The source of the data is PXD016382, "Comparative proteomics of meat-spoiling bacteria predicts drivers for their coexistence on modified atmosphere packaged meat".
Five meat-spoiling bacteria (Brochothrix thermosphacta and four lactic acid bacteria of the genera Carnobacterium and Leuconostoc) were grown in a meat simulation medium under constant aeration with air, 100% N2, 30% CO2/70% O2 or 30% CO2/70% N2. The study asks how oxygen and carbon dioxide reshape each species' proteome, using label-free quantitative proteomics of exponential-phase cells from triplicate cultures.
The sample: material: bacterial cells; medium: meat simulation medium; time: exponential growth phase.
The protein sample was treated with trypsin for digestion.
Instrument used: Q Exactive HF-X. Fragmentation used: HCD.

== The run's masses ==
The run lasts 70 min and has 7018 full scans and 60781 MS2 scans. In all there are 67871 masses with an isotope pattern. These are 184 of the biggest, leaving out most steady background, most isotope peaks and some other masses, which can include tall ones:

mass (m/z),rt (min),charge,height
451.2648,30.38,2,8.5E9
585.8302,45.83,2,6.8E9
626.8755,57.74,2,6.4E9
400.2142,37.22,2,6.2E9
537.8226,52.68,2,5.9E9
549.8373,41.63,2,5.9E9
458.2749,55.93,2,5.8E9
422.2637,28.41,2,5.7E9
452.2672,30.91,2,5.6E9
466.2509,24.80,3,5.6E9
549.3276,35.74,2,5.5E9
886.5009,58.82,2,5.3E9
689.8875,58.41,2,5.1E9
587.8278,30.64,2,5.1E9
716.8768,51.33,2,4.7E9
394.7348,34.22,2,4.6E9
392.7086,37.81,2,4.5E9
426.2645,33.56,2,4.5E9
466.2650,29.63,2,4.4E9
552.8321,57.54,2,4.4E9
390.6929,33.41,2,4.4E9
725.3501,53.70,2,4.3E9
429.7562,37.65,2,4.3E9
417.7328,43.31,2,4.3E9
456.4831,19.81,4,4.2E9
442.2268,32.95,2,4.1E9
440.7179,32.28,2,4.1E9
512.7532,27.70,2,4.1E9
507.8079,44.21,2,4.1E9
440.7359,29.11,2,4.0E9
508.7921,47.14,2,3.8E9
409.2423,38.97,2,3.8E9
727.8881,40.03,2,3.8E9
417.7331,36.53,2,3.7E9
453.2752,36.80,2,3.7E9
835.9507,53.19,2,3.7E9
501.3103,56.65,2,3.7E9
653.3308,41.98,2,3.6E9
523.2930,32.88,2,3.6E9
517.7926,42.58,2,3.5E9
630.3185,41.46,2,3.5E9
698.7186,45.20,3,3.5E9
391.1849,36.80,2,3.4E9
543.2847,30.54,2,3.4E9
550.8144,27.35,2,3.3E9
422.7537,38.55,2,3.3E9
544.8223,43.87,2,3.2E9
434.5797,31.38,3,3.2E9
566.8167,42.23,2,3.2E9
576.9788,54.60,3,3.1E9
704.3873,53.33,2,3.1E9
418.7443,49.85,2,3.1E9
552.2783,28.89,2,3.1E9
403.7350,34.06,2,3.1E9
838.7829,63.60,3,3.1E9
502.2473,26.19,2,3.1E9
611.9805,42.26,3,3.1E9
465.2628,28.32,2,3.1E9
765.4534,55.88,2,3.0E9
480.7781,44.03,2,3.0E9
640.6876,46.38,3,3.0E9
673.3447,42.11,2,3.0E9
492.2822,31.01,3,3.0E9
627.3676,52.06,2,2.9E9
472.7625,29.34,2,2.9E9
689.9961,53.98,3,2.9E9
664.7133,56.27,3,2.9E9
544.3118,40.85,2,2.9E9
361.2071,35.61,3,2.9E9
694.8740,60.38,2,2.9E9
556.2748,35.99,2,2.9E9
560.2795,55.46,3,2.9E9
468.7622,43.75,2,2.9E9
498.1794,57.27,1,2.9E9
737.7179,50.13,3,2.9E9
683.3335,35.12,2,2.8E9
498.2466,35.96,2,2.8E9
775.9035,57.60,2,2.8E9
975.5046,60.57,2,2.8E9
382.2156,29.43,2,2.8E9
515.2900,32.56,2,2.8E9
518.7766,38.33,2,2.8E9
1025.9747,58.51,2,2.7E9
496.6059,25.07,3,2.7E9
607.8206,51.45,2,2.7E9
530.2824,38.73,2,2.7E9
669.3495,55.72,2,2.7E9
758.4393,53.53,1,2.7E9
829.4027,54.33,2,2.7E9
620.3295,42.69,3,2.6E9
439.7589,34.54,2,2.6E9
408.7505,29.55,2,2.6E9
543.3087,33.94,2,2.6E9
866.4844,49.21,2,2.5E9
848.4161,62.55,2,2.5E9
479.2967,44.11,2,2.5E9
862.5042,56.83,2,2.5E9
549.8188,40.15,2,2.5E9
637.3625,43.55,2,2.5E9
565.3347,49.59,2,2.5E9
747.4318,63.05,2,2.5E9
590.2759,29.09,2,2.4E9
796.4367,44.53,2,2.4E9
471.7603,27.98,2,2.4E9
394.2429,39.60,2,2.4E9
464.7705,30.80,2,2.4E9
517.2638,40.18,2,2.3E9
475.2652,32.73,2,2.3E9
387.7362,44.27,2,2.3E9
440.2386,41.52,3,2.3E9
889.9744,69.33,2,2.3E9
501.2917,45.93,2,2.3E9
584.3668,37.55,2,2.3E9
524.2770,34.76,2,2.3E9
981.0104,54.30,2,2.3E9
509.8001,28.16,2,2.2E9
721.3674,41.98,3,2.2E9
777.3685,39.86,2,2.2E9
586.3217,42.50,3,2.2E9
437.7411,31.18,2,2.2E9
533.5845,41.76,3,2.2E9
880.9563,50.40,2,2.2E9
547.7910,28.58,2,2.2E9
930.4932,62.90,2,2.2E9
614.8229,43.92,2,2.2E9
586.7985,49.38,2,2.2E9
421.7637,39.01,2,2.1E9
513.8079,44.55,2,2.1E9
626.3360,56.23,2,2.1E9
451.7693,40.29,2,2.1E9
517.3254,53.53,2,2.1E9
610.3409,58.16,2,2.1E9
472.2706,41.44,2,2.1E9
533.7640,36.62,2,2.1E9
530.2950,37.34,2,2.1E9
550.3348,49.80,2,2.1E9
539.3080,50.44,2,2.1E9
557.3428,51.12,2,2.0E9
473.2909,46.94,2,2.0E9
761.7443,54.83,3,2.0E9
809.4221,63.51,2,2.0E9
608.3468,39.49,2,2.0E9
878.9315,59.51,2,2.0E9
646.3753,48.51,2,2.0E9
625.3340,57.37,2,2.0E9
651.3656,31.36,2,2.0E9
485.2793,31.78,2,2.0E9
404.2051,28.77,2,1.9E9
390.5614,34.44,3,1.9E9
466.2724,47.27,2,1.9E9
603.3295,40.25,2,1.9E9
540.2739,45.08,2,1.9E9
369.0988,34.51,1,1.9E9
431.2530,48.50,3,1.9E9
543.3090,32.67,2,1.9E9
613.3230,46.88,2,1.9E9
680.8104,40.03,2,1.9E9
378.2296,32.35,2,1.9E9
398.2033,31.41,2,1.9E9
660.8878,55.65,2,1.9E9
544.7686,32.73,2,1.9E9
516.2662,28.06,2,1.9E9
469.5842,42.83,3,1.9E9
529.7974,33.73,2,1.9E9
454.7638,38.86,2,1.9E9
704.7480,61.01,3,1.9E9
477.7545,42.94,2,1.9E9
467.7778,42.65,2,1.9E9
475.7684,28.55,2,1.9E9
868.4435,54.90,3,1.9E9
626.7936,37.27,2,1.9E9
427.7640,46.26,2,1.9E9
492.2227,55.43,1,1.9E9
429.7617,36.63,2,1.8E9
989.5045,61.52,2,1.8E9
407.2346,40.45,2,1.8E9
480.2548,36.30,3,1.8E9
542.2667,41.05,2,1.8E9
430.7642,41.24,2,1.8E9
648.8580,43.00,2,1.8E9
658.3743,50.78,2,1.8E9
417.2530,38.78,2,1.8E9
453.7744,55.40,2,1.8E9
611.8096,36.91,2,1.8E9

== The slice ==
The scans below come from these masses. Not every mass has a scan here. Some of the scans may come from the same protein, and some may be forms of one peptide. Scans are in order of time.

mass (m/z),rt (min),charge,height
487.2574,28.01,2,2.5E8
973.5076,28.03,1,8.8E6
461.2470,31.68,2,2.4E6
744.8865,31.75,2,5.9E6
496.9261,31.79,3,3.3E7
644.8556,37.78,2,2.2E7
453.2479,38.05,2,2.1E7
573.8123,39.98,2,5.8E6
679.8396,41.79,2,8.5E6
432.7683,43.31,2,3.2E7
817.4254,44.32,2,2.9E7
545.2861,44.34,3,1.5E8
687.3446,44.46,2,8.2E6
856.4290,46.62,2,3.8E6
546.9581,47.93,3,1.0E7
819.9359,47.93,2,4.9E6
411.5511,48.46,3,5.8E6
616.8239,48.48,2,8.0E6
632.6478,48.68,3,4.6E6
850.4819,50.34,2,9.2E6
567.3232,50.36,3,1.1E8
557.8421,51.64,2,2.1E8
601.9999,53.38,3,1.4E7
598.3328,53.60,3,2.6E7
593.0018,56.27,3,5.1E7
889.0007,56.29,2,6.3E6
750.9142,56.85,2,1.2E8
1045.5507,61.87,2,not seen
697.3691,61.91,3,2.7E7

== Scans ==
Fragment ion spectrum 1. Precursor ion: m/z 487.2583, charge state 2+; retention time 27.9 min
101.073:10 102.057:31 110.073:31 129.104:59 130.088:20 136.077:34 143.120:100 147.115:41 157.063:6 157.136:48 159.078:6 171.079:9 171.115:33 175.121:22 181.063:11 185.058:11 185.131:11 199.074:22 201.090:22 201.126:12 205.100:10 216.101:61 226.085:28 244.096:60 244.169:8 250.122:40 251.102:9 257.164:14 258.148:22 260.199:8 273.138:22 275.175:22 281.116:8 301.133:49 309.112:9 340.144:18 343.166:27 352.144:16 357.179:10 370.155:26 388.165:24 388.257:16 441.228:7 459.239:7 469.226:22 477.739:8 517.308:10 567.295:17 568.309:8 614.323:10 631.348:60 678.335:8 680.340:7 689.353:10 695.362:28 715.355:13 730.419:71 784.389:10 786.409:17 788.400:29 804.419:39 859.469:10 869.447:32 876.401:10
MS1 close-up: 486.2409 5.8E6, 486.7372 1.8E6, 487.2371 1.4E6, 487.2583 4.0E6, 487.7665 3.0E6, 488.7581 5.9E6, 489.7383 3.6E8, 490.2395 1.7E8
ID: NEVNELQK (very strong)
Ions assigned: 147.115 y1, 275.175 y2, 388.257 y3, 517.308 y4, 631.348 y5, 730.419 y6, 859.469 y7, 244.096 b2, 343.166 b3, 129.104 y1-H2O, 130.088 y1-NH3, 257.164 y2-H2O, 258.148 y2-NH3, 614.323 y5-NH3, 226.085 b2-H2O, 216.101 a2, 357.179 NEL internal, 101.073 imm Q, 102.057 imm E

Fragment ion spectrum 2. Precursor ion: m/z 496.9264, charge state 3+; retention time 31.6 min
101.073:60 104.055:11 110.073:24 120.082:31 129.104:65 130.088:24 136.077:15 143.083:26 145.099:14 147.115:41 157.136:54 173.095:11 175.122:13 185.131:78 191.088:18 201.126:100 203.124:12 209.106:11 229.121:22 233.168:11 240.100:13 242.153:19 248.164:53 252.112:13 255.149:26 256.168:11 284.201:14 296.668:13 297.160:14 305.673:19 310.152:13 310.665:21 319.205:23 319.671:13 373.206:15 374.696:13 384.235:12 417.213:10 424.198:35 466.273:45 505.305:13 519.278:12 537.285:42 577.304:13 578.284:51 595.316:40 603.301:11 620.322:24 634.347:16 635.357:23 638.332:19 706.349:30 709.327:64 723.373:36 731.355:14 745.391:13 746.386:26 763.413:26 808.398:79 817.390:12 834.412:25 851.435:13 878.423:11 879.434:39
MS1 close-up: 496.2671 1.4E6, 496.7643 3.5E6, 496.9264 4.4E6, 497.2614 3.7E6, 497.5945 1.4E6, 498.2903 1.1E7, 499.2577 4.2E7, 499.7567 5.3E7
ID: TAHNLTQQEFATK (very strong)
Ions assigned: 147.115 y1, 248.164 y2, 319.205 y3, 466.273 y4, 595.316 y5, 723.373 y6, 851.435 y7, 173.095 b2, 310.152 b3, 424.198 b4, 537.285 b5, 638.332 b6, 319.671 b6++, 129.104 y1-H2O, 130.088 y1-NH3, 577.304 y5-H2O, 578.284 y5-NH3, 706.349 y6-NH3, 834.412 y7-NH3, 417.213 y7-H2O++, 519.278 b5-H2O, 620.322 b6-H2O, 310.665 b6-H2O++, 374.696 b7-H2O++, 145.099 a2, 101.073 imm Q, 110.073 imm H, 120.082 imm F

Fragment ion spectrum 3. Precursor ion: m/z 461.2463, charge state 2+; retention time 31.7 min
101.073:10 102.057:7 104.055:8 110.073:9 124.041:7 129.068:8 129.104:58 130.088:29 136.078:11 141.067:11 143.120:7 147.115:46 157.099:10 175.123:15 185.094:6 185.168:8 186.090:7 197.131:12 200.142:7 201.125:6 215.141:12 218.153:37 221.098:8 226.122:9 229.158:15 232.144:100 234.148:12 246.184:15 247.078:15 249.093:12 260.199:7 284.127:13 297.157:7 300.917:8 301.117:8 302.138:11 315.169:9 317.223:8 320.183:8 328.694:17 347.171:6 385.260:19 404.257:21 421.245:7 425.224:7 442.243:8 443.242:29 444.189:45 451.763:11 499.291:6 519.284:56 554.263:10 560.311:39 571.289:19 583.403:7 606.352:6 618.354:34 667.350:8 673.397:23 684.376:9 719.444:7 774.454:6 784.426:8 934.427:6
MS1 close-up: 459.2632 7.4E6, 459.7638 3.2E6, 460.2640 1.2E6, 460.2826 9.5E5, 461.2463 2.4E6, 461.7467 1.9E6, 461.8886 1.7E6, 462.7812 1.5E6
ID: M[Oxidation]TIGDQIK (very strong)
Ions assigned: 147.115 y1, 260.199 y2, 560.311 y5, 673.397 y6, 249.093 b2, 129.104 y1-H2O, 130.088 y1-NH3, 185.094 b2-CH4SO, 221.098 a2, 101.073 imm Q, 104.055 imm M

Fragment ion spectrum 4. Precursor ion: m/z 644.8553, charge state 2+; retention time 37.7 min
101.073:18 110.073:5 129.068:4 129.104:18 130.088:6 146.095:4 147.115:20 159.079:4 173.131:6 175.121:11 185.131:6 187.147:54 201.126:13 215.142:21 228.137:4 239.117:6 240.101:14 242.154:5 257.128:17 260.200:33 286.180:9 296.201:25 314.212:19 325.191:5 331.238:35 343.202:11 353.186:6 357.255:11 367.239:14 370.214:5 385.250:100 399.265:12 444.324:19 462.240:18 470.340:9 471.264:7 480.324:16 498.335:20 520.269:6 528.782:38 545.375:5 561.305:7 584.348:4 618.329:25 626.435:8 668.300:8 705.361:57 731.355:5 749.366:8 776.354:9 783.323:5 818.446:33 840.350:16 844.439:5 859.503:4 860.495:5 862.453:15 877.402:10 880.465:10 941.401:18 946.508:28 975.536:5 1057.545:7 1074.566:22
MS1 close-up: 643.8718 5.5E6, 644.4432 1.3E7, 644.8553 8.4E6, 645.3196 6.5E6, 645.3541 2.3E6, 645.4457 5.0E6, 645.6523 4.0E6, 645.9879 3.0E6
ID: TIQQLSGVSAER (very strong)
Ions assigned: 175.121 y1, 462.240 y4, 561.305 y5, 618.329 y6, 705.361 y7, 353.186 y7++, 818.446 y8, 946.508 y9, 1074.566 y10, 215.142 b2, 343.202 b3, 471.264 b4, 584.348 b5, 1057.545 y10-NH3, 528.782 y10-H2O++, 325.191 b3-H2O, 187.147 a2, 370.214 IQQ internal, 101.073 imm Q
Looks chimeric with: EQGIHTTLITGDSEM[Oxidation]TGK (3+, m/z 645.32): 147.115 y1, 668.300 y6, 840.350 y8, 880.465 b8, 941.401 y9

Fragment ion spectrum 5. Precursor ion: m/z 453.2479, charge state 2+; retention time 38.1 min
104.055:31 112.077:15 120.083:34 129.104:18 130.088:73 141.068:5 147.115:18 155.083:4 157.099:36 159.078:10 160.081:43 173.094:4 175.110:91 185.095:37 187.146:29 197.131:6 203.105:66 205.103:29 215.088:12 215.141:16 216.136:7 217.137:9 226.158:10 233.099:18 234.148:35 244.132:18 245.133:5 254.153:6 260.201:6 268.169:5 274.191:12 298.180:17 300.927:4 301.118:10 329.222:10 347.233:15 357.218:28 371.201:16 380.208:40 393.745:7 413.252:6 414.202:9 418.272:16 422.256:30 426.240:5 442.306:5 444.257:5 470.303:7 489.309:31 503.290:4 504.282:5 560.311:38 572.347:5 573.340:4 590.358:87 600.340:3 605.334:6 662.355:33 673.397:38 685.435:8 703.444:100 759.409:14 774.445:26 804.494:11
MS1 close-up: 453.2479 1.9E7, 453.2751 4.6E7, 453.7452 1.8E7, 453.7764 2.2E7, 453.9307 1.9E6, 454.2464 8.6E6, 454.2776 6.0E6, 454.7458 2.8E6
Relative to scan 3, the neutral mass is about 16.00 Da lighter. Shared peaks include that scan's y1, y2, y5 and y6. Moved by the same mass: that scan's b2 to 233.099.
ID: MTIGDQIK (very strong)
Ions assigned: 147.115 y1, 260.201 y2, 503.290 y4, 560.311 y5, 673.397 y6, 774.445 y7, 233.099 b2, 129.104 y1-H2O, 130.088 y1-NH3, 215.088 b2-H2O, 205.103 a2, 301.118 GDQ internal, 414.202 IGDQ internal, 104.055 imm M
Looks chimeric with: TTLTAAISK (2+, m/z 453.27): 203.105 b2, 234.148 y2, 347.233 y3, 418.272 y4, 489.309 y5, 590.358 y6, 703.444 y7, 804.494 y8

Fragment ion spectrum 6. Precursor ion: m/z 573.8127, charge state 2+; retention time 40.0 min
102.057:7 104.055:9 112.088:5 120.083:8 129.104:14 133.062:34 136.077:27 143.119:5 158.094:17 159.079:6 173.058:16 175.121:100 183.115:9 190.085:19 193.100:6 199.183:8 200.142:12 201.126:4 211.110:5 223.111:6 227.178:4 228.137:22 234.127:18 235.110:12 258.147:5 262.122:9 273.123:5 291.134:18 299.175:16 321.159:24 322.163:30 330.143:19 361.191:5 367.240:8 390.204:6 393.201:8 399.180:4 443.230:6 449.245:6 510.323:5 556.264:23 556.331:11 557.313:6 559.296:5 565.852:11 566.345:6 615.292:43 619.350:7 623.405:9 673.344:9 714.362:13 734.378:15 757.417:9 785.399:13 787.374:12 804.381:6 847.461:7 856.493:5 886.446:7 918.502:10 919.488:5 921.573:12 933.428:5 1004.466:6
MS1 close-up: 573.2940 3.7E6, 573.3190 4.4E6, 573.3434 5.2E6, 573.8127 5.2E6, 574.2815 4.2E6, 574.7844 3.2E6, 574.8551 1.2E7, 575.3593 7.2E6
ID: AKDIDTIVTGN (very strong)
Ions assigned: 133.062 y1, 190.085 y2, 291.134 y3, 390.204 y4, 200.142 b2, 757.417 b7, 856.493 b8, 173.058 y2-NH3, 273.123 y3-H2O, 183.115 b2-NH3

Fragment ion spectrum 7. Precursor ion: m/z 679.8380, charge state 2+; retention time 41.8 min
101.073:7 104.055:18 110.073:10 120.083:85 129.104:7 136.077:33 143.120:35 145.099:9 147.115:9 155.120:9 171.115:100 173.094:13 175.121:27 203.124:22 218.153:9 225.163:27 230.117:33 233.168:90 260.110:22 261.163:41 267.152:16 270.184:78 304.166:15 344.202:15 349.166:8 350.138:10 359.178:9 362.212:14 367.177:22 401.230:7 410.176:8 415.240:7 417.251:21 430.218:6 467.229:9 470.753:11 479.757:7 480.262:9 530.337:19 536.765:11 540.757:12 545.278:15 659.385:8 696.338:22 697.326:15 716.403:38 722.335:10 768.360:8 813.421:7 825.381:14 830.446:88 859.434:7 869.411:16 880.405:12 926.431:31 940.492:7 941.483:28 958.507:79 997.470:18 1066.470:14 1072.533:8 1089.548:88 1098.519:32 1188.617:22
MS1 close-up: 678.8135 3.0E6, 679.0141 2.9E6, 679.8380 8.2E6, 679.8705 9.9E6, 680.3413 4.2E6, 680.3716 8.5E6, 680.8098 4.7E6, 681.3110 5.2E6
ID: FLTATESEIHPN (very strong)
Ions assigned: 230.117 y2, 367.177 y3, 480.262 y4, 696.338 y6, 825.381 y7, 926.431 y8, 997.470 y9, 1098.519 y10, 261.163 b2, 362.212 b3, 349.166 y3-H2O, 540.757 y10-H2O++, 344.202 b3-H2O, 415.240 b4-H2O, 233.168 a2, 467.229 SEIH internal, 110.073 imm H, 120.083 imm F

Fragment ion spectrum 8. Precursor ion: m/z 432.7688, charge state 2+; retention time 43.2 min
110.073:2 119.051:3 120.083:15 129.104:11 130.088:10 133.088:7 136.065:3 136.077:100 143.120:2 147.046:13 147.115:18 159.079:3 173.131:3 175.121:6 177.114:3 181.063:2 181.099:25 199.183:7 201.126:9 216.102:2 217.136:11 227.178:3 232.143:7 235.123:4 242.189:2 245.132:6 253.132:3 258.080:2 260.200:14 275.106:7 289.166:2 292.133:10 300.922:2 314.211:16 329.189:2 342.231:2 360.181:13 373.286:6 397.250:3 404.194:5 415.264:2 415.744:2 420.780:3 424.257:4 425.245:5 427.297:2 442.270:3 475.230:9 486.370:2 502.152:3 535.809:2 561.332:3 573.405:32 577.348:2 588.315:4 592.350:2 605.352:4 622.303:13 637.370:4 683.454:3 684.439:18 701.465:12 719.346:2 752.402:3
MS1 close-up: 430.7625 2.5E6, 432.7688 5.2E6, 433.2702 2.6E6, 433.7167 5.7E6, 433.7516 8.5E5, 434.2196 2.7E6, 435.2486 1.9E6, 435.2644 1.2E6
ID: YQSLLIK (very strong)
Ions assigned: 147.115 y1, 260.200 y2, 373.286 y3, 486.370 y4, 573.405 y5, 701.465 y6, 292.133 b2, 129.104 y1-H2O, 130.088 y1-NH3, 242.189 y2-H2O, 683.454 y6-H2O, 684.439 y6-NH3, 342.231 y6-H2O++, 275.106 b2-NH3, 475.230 b4-NH3, 588.315 b5-NH3, 424.257 prec-NH3++, 173.131 SL-CO internal, 199.183 LL-CO internal, 201.126 SL internal, 216.102 QS internal, 227.178 LL internal, 314.211 SLL internal, 427.297 SLLI internal, 442.270 QSLL internal, 136.077 imm Y

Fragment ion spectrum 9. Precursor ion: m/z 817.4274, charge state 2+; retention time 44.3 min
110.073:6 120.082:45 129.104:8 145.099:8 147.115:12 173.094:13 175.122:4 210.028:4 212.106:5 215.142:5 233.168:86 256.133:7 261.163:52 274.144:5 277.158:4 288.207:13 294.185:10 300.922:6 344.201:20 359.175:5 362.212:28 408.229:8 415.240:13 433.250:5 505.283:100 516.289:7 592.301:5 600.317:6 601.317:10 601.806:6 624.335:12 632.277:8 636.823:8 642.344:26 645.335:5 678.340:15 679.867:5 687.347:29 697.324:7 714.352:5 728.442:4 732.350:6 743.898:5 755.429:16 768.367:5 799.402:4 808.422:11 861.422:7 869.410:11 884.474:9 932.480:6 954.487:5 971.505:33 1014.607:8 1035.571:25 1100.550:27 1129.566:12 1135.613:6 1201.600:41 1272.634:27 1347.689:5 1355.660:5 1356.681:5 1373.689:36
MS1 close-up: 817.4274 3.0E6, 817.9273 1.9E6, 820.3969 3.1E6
Compared with scan 7, this peptide measures about 275.18 Da heavier. Shared peaks include that scan's b2 and b3. Moved by the same mass: that scan's y2 to 505.283 (y4 here), y3 to 642.344 (y5 here), y4 to 755.429 (y6 here), y6 to 971.505 (y8 here), y7 to 1100.550 (y9 here).
ID: FLTATESEIHPNFK (very strong)
Ions assigned: 147.115 y1, 294.185 y2, 408.229 y3, 505.283 y4, 642.344 y5, 755.429 y6, 884.474 y7, 971.505 y8, 1100.550 y9, 1201.600 y10, 1272.634 y11, 636.823 y11++, 1373.689 y12, 687.347 y12++, 261.163 b2, 362.212 b3, 433.250 b4, 1129.566 b10, 129.104 y1-H2O, 277.158 y2-NH3, 954.487 y8-NH3, 592.301 y10-H2O++, 678.340 y12-H2O++, 344.201 b3-H2O, 415.240 b4-H2O, 516.289 b5-H2O, 645.335 b6-H2O, 233.168 a2, 808.422 prec-H2O++, 145.099 TA-CO internal, 173.094 TA internal, 212.106 PN internal, 215.142 LT internal, 256.133 TAT-H2O internal, 274.144 TAT internal, 359.175 PNF internal, 110.073 imm H, 120.082 imm F

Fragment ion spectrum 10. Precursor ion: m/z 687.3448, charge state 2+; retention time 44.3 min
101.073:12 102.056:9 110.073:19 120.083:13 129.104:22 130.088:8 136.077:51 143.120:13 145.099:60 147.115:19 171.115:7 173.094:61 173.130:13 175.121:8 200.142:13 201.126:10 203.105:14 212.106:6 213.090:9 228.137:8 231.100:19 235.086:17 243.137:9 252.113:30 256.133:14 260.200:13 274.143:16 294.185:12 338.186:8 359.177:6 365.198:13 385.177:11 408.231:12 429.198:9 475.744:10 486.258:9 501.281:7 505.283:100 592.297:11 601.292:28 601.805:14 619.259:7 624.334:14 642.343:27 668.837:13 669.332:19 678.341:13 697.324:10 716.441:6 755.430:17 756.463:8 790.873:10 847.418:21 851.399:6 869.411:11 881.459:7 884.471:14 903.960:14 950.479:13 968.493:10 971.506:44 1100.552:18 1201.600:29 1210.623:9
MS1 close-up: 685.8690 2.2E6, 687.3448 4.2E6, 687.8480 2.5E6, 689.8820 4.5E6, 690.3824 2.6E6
Against scan 9, this peptide measures about 260.17 Da lighter. Shared peaks include scan 9's y3, y4, y5, y6, y7, y8, y9 and y10. Shifted by that mass: that scan's b10 to 869.411 (b8 here).
ID: TATESEIHPNFK (very strong)
Ions assigned: 147.115 y1, 294.185 y2, 408.231 y3, 505.283 y4, 642.343 y5, 755.430 y6, 884.471 y7, 971.506 y8, 486.258 y8++, 1100.552 y9, 1201.600 y10, 173.094 b2, 274.143 b3, 619.259 b6, 869.411 b8, 129.104 y1-H2O, 130.088 y1-NH3, 592.297 y10-H2O++, 256.133 b3-H2O, 385.177 b4-H2O, 851.399 b8-H2O, 145.099 a2, 678.341 prec-H2O++, 203.105 TE-CO internal, 212.106 PN internal, 213.090 TE-H2O internal, 231.100 TE internal, 243.137 EI internal, 359.177 PNF internal, 102.056 imm E, 110.073 imm H, 120.083 imm F

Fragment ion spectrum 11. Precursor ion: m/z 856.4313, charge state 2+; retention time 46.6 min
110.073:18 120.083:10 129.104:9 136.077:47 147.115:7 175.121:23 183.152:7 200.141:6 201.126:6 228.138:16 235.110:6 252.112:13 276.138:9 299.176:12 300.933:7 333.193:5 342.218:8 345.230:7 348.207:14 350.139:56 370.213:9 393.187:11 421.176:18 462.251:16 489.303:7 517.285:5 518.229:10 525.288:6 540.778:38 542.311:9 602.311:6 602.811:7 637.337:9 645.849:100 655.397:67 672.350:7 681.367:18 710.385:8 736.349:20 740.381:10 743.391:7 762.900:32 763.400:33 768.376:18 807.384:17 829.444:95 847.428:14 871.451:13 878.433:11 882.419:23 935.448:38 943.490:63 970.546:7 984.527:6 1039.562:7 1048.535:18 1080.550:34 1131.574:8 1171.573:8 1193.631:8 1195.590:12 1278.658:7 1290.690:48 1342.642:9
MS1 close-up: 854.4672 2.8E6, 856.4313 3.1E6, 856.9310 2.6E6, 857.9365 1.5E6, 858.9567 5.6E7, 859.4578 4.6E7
ID: GVAAAFM[Oxidation]LGAAGAQM[Oxidation]GTR (very strong)
Ions assigned: 175.121 y1, 333.193 y3, 736.349 y7, 807.384 y8, 878.433 y9, 935.448 y10, 1048.535 y11, 1342.642 y13, 228.138 b3, 299.176 b4, 370.213 b5, 517.285 b6, 672.350 y7-CH4SO, 743.391 y8-CH4SO, 871.451 y10-CH4SO, 1131.574 y12-CH4SO, 129.104 a2, 200.141 a3, 342.218 a5, 847.428 prec-H2O++, 120.083 imm F

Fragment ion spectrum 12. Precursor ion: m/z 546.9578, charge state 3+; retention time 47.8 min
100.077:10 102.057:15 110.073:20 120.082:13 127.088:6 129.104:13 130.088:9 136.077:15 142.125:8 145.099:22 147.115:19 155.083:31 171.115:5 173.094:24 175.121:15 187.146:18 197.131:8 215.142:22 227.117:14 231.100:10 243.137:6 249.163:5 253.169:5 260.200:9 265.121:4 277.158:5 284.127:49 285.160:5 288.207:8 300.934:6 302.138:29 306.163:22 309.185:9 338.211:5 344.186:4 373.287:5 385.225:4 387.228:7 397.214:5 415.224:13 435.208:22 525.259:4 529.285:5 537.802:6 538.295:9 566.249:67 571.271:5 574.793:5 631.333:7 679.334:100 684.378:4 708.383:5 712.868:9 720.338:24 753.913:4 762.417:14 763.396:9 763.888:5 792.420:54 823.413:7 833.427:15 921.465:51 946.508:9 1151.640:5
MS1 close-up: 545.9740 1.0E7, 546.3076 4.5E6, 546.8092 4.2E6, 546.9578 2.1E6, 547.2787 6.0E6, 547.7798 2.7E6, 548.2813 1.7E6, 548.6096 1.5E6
ID: ITYLVNHNIASWHA (strong)
Ions assigned: 227.117 y2, 571.271 y5, 525.259 y9++, 574.793 y10++, 631.333 y11++, 712.868 y12++, 763.396 y13++, 215.142 b2, 197.131 b2-H2O, 187.146 a2, 110.073 imm H, 136.077 imm Y
Looks chimeric with: ATEILMEMR (2+, m/z 547.28): 173.094 b2, 175.121 y1, 302.138 b3, 306.163 y2, 415.224 b4, 435.208 y3, 566.249 y4, 679.334 y5, 792.420 y6, 921.465 y7

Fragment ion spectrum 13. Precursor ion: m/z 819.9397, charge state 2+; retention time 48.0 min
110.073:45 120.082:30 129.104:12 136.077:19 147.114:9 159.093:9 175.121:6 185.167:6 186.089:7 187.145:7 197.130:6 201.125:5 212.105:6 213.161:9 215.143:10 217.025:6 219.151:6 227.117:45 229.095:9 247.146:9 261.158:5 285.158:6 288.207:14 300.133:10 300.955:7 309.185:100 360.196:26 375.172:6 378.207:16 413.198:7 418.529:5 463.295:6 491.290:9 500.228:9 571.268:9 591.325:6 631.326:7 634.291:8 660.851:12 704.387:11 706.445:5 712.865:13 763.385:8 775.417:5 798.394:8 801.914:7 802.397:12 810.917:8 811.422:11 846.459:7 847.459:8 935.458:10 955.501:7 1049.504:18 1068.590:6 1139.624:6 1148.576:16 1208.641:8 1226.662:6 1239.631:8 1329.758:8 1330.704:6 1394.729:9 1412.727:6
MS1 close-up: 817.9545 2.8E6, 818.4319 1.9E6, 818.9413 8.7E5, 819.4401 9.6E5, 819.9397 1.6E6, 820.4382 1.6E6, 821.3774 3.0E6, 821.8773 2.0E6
Same neutral mass as scan 12, in a different charge state and at about the same time. The peaks in common include scan 12's b2, y2, y5, y11++, y12++ and y13++.
ID: ITYLVNHNIASWHA (strong)
Ions assigned: 227.117 y2, 413.198 y3, 500.228 y4, 571.268 y5, 798.394 y7, 935.458 y8, 1049.504 y9, 1148.576 y10, 631.326 y11++, 712.865 y12++, 763.385 y13++, 215.143 b2, 378.207 b3, 491.290 b4, 704.387 b6, 955.501 b8, 1068.590 b9, 1139.624 b10, 1226.662 b11, 1412.727 b12, 775.417 b13++, 197.130 b2-H2O, 360.196 b3-H2O, 1208.641 b11-H2O, 1394.729 b12-H2O, 187.145 a2, 463.295 a4, 810.917 prec-H2O++, 811.422 prec-NH3++, 185.167 LV-CO internal, 213.161 LV internal, 110.073 imm H, 136.077 imm Y, 159.093 imm W

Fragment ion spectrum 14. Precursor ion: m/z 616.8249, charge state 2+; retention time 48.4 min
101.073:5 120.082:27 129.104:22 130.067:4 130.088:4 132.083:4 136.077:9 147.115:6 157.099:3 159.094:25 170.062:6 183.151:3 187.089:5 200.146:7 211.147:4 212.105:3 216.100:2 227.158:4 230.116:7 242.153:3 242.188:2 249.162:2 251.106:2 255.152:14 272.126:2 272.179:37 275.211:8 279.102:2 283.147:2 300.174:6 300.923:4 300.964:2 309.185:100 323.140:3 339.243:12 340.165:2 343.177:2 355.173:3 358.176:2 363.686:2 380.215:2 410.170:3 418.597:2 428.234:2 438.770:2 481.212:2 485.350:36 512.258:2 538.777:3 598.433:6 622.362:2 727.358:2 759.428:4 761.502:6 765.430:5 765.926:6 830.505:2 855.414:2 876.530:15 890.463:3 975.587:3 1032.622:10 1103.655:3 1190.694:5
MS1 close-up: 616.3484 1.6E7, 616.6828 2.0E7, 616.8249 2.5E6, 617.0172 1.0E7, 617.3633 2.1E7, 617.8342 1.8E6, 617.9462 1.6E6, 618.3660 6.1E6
ID: GVWMHFINTK (very strong)
Ions assigned: 147.115 y1, 622.362 y5, 759.428 y6, 380.215 y6++, 890.463 y7, 538.777 y8++, 157.099 b2, 343.177 b3, 130.088 y1-NH3, 129.104 a2, 120.082 imm F, 159.094 imm W

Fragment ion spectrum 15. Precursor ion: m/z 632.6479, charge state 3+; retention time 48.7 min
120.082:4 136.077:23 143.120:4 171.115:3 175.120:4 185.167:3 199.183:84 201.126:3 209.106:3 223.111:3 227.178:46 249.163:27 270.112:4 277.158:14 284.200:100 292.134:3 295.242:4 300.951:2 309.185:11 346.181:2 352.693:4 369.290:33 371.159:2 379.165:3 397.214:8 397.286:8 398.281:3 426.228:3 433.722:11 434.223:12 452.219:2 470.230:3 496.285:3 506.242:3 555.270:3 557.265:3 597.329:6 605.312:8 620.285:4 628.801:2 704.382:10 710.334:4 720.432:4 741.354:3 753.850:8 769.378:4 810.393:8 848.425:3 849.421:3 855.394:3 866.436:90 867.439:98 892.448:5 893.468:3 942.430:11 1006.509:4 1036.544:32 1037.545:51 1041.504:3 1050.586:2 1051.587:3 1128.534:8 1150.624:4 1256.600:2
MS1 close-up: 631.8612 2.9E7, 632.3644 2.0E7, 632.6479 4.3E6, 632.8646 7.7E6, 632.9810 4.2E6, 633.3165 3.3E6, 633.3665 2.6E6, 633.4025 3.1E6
ID: IYISYQSVSNWENHR (very strong)
Ions assigned: 175.120 y1, 426.228 y3, 555.270 y4, 741.354 y5, 855.394 y6, 942.430 y7, 1041.504 y8, 1128.534 y9, 1256.600 y10, 628.801 y10++, 710.334 y11++, 753.850 y12++, 810.393 y13++, 277.158 b2, 620.285 y10-NH3++, 249.163 a2, 136.077 imm Y
Looks chimeric with: IIGLPGDTVSYK (2+, m/z 631.86): 227.178 b2, 284.200 b3, 397.214 y3, 397.286 b4, 496.285 y4, 597.329 y5, 769.378 y7, 866.436 y8, 1036.544 y10

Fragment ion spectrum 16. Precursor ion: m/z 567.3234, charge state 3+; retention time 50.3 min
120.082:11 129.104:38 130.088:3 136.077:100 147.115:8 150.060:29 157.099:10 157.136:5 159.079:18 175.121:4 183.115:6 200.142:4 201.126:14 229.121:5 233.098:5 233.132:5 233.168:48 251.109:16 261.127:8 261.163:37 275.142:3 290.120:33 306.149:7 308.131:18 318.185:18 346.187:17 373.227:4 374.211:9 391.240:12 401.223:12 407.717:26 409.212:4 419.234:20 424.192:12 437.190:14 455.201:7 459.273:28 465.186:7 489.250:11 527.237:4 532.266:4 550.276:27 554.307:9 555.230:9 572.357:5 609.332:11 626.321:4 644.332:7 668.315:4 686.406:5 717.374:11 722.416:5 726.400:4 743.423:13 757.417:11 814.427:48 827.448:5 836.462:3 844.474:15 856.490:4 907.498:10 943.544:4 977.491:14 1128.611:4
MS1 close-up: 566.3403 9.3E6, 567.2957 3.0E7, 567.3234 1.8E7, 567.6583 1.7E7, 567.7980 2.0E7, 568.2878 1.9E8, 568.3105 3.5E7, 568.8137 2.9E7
Relative to scan 6, the neutral mass is about 553.34 Da heavier. The peaks in common include scan 6's b2, b7 and b8. Shifted by that mass: that scan's y1 to 686.406 (y6 here), y2 to 743.423 (y7 here), y3 to 844.474 (y8 here), y4 to 943.544 (y9 here).
ID: AKDIDTIVTGNILGNR (very strong)
Ions assigned: 175.121 y1, 346.187 y3, 459.273 y4, 572.357 y5, 686.406 y6, 743.423 y7, 844.474 y8, 943.544 y9, 200.142 b2, 644.332 b6, 757.417 b7, 856.490 b8, 1128.611 b11, 726.400 y7-NH3, 827.448 y8-NH3, 183.115 b2-NH3, 626.321 b6-H2O

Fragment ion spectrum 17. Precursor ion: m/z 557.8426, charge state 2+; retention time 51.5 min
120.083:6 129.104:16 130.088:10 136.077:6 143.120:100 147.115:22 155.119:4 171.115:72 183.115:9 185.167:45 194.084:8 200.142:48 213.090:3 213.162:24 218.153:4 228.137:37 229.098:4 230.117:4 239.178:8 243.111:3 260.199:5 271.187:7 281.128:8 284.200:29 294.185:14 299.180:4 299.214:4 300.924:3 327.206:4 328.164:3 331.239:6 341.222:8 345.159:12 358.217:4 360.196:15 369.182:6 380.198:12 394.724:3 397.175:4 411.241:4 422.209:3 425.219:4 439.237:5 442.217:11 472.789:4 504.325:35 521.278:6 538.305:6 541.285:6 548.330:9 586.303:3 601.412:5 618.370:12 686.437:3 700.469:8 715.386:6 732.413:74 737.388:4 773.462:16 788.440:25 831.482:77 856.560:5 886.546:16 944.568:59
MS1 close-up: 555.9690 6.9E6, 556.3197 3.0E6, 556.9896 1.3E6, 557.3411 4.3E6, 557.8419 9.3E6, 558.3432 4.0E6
ID: AVIVNNPLFK (very strong)
Ions assigned: 147.115 y1, 294.185 y2, 504.325 y4, 618.370 y5, 732.413 y6, 831.482 y7, 944.568 y8, 472.789 y8++, 171.115 b2, 284.200 b3, 129.104 y1-H2O, 130.088 y1-NH3, 715.386 y6-NH3, 143.120 a2, 185.167 VI-CO internal, 213.162 VI internal, 229.098 NN internal, 327.206 IVN internal, 328.164 VNN internal, 358.217 PLF internal, 425.219 VNNP internal, 439.237 NNPL internal, 120.083 imm F
Looks chimeric with: NLLSNAGILAK (2+, m/z 557.34): 218.153 y2, 228.137 b2, 331.239 y3, 341.222 b3, 773.462 y8, 886.546 y9

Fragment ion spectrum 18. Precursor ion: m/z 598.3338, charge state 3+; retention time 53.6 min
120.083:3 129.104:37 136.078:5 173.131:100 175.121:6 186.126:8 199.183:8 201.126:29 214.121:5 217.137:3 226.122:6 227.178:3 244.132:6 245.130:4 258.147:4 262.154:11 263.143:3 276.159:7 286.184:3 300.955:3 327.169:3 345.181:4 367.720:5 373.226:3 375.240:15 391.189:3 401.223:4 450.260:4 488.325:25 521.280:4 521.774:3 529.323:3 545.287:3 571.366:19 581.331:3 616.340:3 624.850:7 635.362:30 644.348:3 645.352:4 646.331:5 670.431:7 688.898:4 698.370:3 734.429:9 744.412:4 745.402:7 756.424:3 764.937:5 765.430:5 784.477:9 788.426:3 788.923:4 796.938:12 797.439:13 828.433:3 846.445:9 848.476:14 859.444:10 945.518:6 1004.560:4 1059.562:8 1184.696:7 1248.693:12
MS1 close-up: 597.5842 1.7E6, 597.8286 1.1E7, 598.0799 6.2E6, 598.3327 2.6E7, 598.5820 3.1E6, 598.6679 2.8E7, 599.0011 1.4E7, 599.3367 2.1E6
ID: SLTDKPFGVNVM[Oxidation]LLSR (very strong)
Ions assigned: 175.121 y1, 262.154 y2, 375.240 y3, 488.325 y4, 635.362 y5, 734.429 y6, 367.720 y6++, 848.476 y7, 1004.560 y9, 1248.693 y11, 624.850 y11++, 688.898 y12++, 796.938 y14++, 201.126 b2, 846.445 b8, 945.518 b9, 1059.562 b10, 245.130 y2-NH3, 571.366 y5-CH4SO, 670.431 y6-CH4SO, 784.477 y7-CH4SO, 1184.696 y11-CH4SO, 616.340 y11-NH3++, 764.937 y14-CH4SO++, 788.426 y14-NH3++, 828.433 b8-H2O, 521.280 b10-H2O++, 521.774 b10-NH3++, 173.131 a2, 186.126 VN-CO internal, 199.183 LL-CO internal, 214.121 VN internal, 227.178 LL internal, 244.132 DK internal, 327.169 TDK-H2O internal, 345.181 TDK internal, 373.226 KPF internal, 401.223 PFGV internal, 120.083 imm F, 788.923 y14-NH3++ isotope, 797.439 y14++ isotope

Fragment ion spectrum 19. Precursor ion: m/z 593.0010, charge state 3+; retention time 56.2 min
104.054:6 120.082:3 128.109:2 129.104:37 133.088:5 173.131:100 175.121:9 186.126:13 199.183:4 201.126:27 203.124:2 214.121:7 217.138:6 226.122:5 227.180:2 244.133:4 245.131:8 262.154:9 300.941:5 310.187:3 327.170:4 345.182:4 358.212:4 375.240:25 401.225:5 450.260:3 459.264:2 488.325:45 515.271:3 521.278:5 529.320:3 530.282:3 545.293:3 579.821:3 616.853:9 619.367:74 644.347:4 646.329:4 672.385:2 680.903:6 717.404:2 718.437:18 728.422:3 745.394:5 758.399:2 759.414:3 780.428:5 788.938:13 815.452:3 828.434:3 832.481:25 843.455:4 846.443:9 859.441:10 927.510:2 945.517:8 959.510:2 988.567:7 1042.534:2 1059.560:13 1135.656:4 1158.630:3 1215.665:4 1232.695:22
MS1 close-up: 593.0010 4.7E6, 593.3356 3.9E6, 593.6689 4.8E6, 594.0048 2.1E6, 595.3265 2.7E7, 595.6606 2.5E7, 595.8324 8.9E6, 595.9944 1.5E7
Relative to scan 18, this peptide measures about 16.00 Da lighter. The peaks in common include scan 18's b2, b8, b9, b10, y1, y2, y3 and y4. Moved by the same mass: that scan's y5 to 619.367, y6 to 718.437, y7 to 832.481, y9 to 988.567, y11 to 1232.695.
ID: SLTDKPFGVNVMLLSR (very strong)
Ions assigned: 175.121 y1, 262.154 y2, 375.240 y3, 488.325 y4, 619.367 y5, 310.187 y5++, 718.437 y6, 832.481 y7, 988.567 y9, 1232.695 y11, 616.853 y11++, 680.903 y12++, 788.938 y14++, 201.126 b2, 846.443 b8, 945.517 b9, 1059.560 b10, 530.282 b10++, 1158.630 b11, 579.821 b11++, 358.212 y3-NH3, 815.452 y7-NH3, 1215.665 y11-NH3, 672.385 y12-NH3++, 780.428 y14-NH3++, 828.434 b8-H2O, 927.510 b9-H2O, 1042.534 b10-NH3, 521.278 b10-H2O++, 173.131 a2, 186.126 VN-CO internal, 199.183 LL-CO internal, 214.121 VN internal, 217.138 PF-CO internal, 227.180 LL internal, 244.133 DK internal, 245.131 PF internal, 327.170 TDK-H2O internal, 345.182 TDK internal, 401.225 PFGV internal, 515.271 PFGVN internal, 104.054 imm M, 120.082 imm F

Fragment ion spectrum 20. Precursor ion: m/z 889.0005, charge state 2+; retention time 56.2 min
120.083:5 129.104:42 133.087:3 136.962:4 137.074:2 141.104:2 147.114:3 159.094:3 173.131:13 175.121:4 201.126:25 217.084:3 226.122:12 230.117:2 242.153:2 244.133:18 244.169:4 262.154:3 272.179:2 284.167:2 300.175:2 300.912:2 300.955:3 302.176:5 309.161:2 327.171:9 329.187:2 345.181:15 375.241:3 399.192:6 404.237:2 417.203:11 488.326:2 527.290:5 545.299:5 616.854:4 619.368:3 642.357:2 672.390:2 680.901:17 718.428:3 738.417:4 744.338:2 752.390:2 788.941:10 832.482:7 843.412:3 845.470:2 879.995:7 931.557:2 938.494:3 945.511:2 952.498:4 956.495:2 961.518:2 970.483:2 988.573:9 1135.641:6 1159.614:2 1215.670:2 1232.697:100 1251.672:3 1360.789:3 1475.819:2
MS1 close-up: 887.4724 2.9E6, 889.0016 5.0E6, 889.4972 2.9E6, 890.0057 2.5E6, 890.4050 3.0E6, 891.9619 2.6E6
Same neutral mass as scan 19, at another charge and at about the same time. The peaks in common include that scan's y5, y6, y7, y9, y11, y11++, y12++ and y14++.
ID: SLTDKPFGVNVMLLSR (very strong)
Ions assigned: 175.121 y1, 262.154 y2, 375.241 y3, 488.326 y4, 619.368 y5, 718.428 y6, 832.482 y7, 931.557 y8, 988.573 y9, 1135.641 y10, 1232.697 y11, 616.854 y11++, 1360.789 y12, 680.901 y12++, 1475.819 y13, 738.417 y13++, 788.941 y14++, 201.126 b2, 302.176 b3, 417.203 b4, 545.299 b5, 642.357 b6, 945.511 b9, 1215.670 y11-NH3, 672.390 y12-NH3++, 284.167 b3-H2O, 399.192 b4-H2O, 527.290 b5-H2O, 173.131 a2, 879.995 prec-H2O++, 217.084 TD internal, 244.133 DK internal, 327.171 TDK-H2O internal, 345.181 TDK internal, 120.083 imm F

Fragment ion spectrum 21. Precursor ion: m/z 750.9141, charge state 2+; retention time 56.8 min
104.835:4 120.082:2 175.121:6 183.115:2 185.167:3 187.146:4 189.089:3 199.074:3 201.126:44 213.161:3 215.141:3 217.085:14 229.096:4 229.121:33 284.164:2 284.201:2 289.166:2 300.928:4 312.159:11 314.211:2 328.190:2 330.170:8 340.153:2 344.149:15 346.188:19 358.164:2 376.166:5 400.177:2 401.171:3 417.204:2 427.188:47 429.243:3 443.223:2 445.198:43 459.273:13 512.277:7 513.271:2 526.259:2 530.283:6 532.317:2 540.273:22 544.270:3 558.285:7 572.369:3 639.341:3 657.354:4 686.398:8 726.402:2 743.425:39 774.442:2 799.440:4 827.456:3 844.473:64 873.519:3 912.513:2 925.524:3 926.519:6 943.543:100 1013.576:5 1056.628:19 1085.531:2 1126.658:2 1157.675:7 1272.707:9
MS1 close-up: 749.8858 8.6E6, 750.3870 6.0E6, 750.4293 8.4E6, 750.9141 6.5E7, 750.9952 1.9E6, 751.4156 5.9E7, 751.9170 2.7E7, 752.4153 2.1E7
Compared with scan 16, this peptide measures about 199.13 Da lighter. Recurring here: that scan's y1, y3, y4, y6, y7, y8 and y9. Moved by the same mass: scan 16's b6 to 445.198 (b4 here), b7 to 558.285 (b5 here), b8 to 657.354 (b6 here).
ID: DIDTIVTGNILGNR (very strong)
Ions assigned: 175.121 y1, 289.166 y2, 346.188 y3, 459.273 y4, 686.398 y6, 743.425 y7, 844.473 y8, 943.543 y9, 1056.628 y10, 1157.675 y11, 1272.707 y12, 229.121 b2, 344.149 b3, 445.198 b4, 558.285 b5, 657.354 b6, 726.402 y7-NH3, 925.524 y9-H2O, 926.519 y9-NH3, 427.188 b4-H2O, 540.273 b5-H2O, 639.341 b6-H2O, 201.126 a2, 417.204 a4, 185.167 IV-CO internal, 187.146 TI-CO internal, 189.089 DT-CO internal, 199.074 DT-H2O internal, 213.161 IV internal, 215.141 TI internal, 217.085 DT internal, 284.201 ILG internal, 312.159 IDT-H2O internal, 314.211 TIV internal, 330.170 IDT internal, 429.243 DTIV internal
Looks chimeric with: NNFITIIGVPEER (2+, m/z 751.41): 229.096 b2, 376.166 b3, 799.440 y7, 1013.576 y9, 1126.658 y10

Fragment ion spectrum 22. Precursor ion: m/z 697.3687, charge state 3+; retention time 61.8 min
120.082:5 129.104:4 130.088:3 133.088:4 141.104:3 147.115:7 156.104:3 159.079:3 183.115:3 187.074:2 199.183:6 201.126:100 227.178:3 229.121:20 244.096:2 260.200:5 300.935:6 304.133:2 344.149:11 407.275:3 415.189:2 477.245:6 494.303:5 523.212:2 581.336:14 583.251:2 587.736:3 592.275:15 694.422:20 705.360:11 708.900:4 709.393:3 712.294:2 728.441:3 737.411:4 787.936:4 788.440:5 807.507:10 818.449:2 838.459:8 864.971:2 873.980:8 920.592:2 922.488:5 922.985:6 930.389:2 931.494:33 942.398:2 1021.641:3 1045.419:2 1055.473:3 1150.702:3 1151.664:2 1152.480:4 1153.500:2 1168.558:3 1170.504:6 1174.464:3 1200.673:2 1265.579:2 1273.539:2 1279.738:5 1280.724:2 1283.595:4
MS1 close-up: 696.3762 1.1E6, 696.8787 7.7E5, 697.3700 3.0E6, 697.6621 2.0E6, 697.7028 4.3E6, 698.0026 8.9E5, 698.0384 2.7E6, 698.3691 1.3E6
ID: DIDATTGHEETLILSSFLK (very strong)
Ions assigned: 147.115 y1, 260.200 y2, 407.275 y3, 494.303 y4, 581.336 y5, 694.422 y6, 807.507 y7, 920.592 y8, 1021.641 y9, 1279.738 y11, 708.900 y12++, 737.411 y13++, 787.936 y14++, 838.459 y15++, 873.980 y16++, 931.494 y17++, 229.121 b2, 344.149 b3, 415.189 b4, 1170.504 b11, 1283.595 b12, 129.104 y1-H2O, 130.088 y1-NH3, 864.971 y16-H2O++, 922.488 y17-H2O++, 922.985 y17-NH3++, 1265.579 b12-H2O, 201.126 a2, 159.079 TG internal, 187.074 DA internal, 199.183 LI-CO internal, 227.178 LI internal, 120.082 imm F, 788.440 y14++ isotope

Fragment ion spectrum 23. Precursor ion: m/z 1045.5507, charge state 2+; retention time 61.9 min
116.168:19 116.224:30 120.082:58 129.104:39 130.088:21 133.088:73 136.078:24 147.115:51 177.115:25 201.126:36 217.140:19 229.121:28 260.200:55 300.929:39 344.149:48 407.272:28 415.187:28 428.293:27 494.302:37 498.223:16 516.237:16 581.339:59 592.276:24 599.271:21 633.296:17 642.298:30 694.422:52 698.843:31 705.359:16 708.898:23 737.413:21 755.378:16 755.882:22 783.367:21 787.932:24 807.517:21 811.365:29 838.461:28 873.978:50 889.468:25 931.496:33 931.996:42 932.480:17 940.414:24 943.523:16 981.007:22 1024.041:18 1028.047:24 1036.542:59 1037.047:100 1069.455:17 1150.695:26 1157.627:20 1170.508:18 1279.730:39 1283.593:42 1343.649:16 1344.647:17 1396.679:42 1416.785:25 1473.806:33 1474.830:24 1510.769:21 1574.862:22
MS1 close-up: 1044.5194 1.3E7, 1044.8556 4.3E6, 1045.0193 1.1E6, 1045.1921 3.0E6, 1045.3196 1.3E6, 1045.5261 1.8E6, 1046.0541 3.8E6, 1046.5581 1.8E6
Same neutral mass as scan 22, at another charge and at about the same time. Shared peaks include that scan's y7, y11, y12++, y13++, y14++, y15++, y16++ and y17++.
ID: DIDATTGHEETLILSSFLK (very strong)
Ions assigned: 147.115 y1, 260.200 y2, 407.272 y3, 494.302 y4, 581.339 y5, 694.422 y6, 807.517 y7, 1150.695 y10, 1279.730 y11, 1416.785 y12, 708.898 y12++, 1473.806 y13, 737.413 y13++, 1574.862 y14, 787.932 y14++, 838.461 y15++, 873.978 y16++, 931.496 y17++, 229.121 b2, 344.149 b3, 415.187 b4, 516.237 b5, 811.365 b8, 940.414 b9, 1069.455 b10, 1170.508 b11, 1283.593 b12, 642.298 b12++, 1396.679 b13, 698.843 b13++, 755.378 b14++, 129.104 y1-H2O, 130.088 y1-NH3, 498.223 b5-H2O, 599.271 b6-H2O, 633.296 b12-H2O++, 201.126 a2, 783.367 a8, 1036.542 prec-H2O++, 1037.047 prec-NH3++, 120.082 imm F, 755.882 b14++ isotope, 931.996 y17++ isotope

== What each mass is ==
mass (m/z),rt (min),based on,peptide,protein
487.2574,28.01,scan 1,NEVNELQK,Probable nitronate monooxygenase (A0AB35FXT4)
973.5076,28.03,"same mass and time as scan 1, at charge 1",NEVNELQK,Probable nitronate monooxygenase (A0AB35FXT4)
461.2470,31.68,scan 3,M[Oxidation]TIGDQIK,Helix-turn-helix domain-containing protein (A0AB35FZ01)
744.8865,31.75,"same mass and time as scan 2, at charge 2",TAHNLTQQEFATK,Helix-turn-helix domain-containing protein (A0AB35FZ01)
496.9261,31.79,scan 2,TAHNLTQQEFATK,Helix-turn-helix domain-containing protein (A0AB35FZ01)
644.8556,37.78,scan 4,TIQQLSGVSAER,Helix-turn-helix domain-containing protein (A0AB35FZ01)
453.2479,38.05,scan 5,MTIGDQIK,Helix-turn-helix domain-containing protein (A0AB35FZ01)
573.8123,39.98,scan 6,AKDIDTIVTGN,Probable nitronate monooxygenase (A0AB35FXT4)
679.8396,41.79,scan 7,FLTATESEIHPN,Probable nitronate monooxygenase (A0AB35FXT4)
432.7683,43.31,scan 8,YQSLLIK,Helix-turn-helix domain-containing protein (A0AB35FZ01)
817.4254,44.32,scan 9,FLTATESEIHPNFK,Probable nitronate monooxygenase (A0AB35FXT4)
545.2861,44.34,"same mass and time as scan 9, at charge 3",FLTATESEIHPNFK,Probable nitronate monooxygenase (A0AB35FXT4)
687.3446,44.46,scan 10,TATESEIHPNFK,Probable nitronate monooxygenase (A0AB35FXT4)
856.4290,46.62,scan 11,GVAAAFM[Oxidation]LGAAGAQM[Oxidation]GTR,Probable nitronate monooxygenase (A0AB35FXT4)
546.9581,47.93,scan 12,ITYLVNHNIASWHA,Helix-turn-helix domain-containing protein (A0AB35FZ01)
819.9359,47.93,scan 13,ITYLVNHNIASWHA,Helix-turn-helix domain-containing protein (A0AB35FZ01)
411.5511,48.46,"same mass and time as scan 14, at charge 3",GVWMHFINTK,Helix-turn-helix domain-containing protein (A0AB35FZ01)
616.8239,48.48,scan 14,GVWMHFINTK,Helix-turn-helix domain-containing protein (A0AB35FZ01)
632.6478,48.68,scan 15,IYISYQSVSNWENHR,Helix-turn-helix domain-containing protein (A0AB35FZ01)
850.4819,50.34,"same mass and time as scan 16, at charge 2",AKDIDTIVTGNILGNR,Probable nitronate monooxygenase (A0AB35FXT4)
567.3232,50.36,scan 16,AKDIDTIVTGNILGNR,Probable nitronate monooxygenase (A0AB35FXT4)
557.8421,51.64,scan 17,AVIVNNPLFK,Probable nitronate monooxygenase (A0AB35FXT4)
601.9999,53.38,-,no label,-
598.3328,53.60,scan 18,SLTDKPFGVNVM[Oxidation]LLSR,Probable nitronate monooxygenase (A0AB35FXT4)
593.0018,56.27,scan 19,SLTDKPFGVNVMLLSR,Probable nitronate monooxygenase (A0AB35FXT4)
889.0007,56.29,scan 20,SLTDKPFGVNVMLLSR,Probable nitronate monooxygenase (A0AB35FXT4)
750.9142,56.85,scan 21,DIDTIVTGNILGNR,Probable nitronate monooxygenase (A0AB35FXT4)
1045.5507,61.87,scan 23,DIDATTGHEETLILSSFLK,Helix-turn-helix domain-containing protein (A0AB35FZ01)
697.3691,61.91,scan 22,DIDATTGHEETLILSSFLK,Helix-turn-helix domain-containing protein (A0AB35FZ01)

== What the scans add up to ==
- Scans 1, 6, 7, 9, 10, 11, 16, 17, 18, 19, 20 and 21: 10 peptides of Probable nitronate monooxygenase (KII88_02130, A0AB35FXT4). These scans cover residues 2-11, 64-79, 180-211, 217-232 and 247-254 of its 321 residues.
- Scans 2, 3, 4, 5, 8, 12, 13, 14, 15, 22 and 23: 8 peptides of Helix-turn-helix domain-containing protein (KII88_04215, A0AB35FZ01). These scans cover residues 1-8, 12-39, 65-83, 97-108, 175-191 and 233-246 of its 246 residues.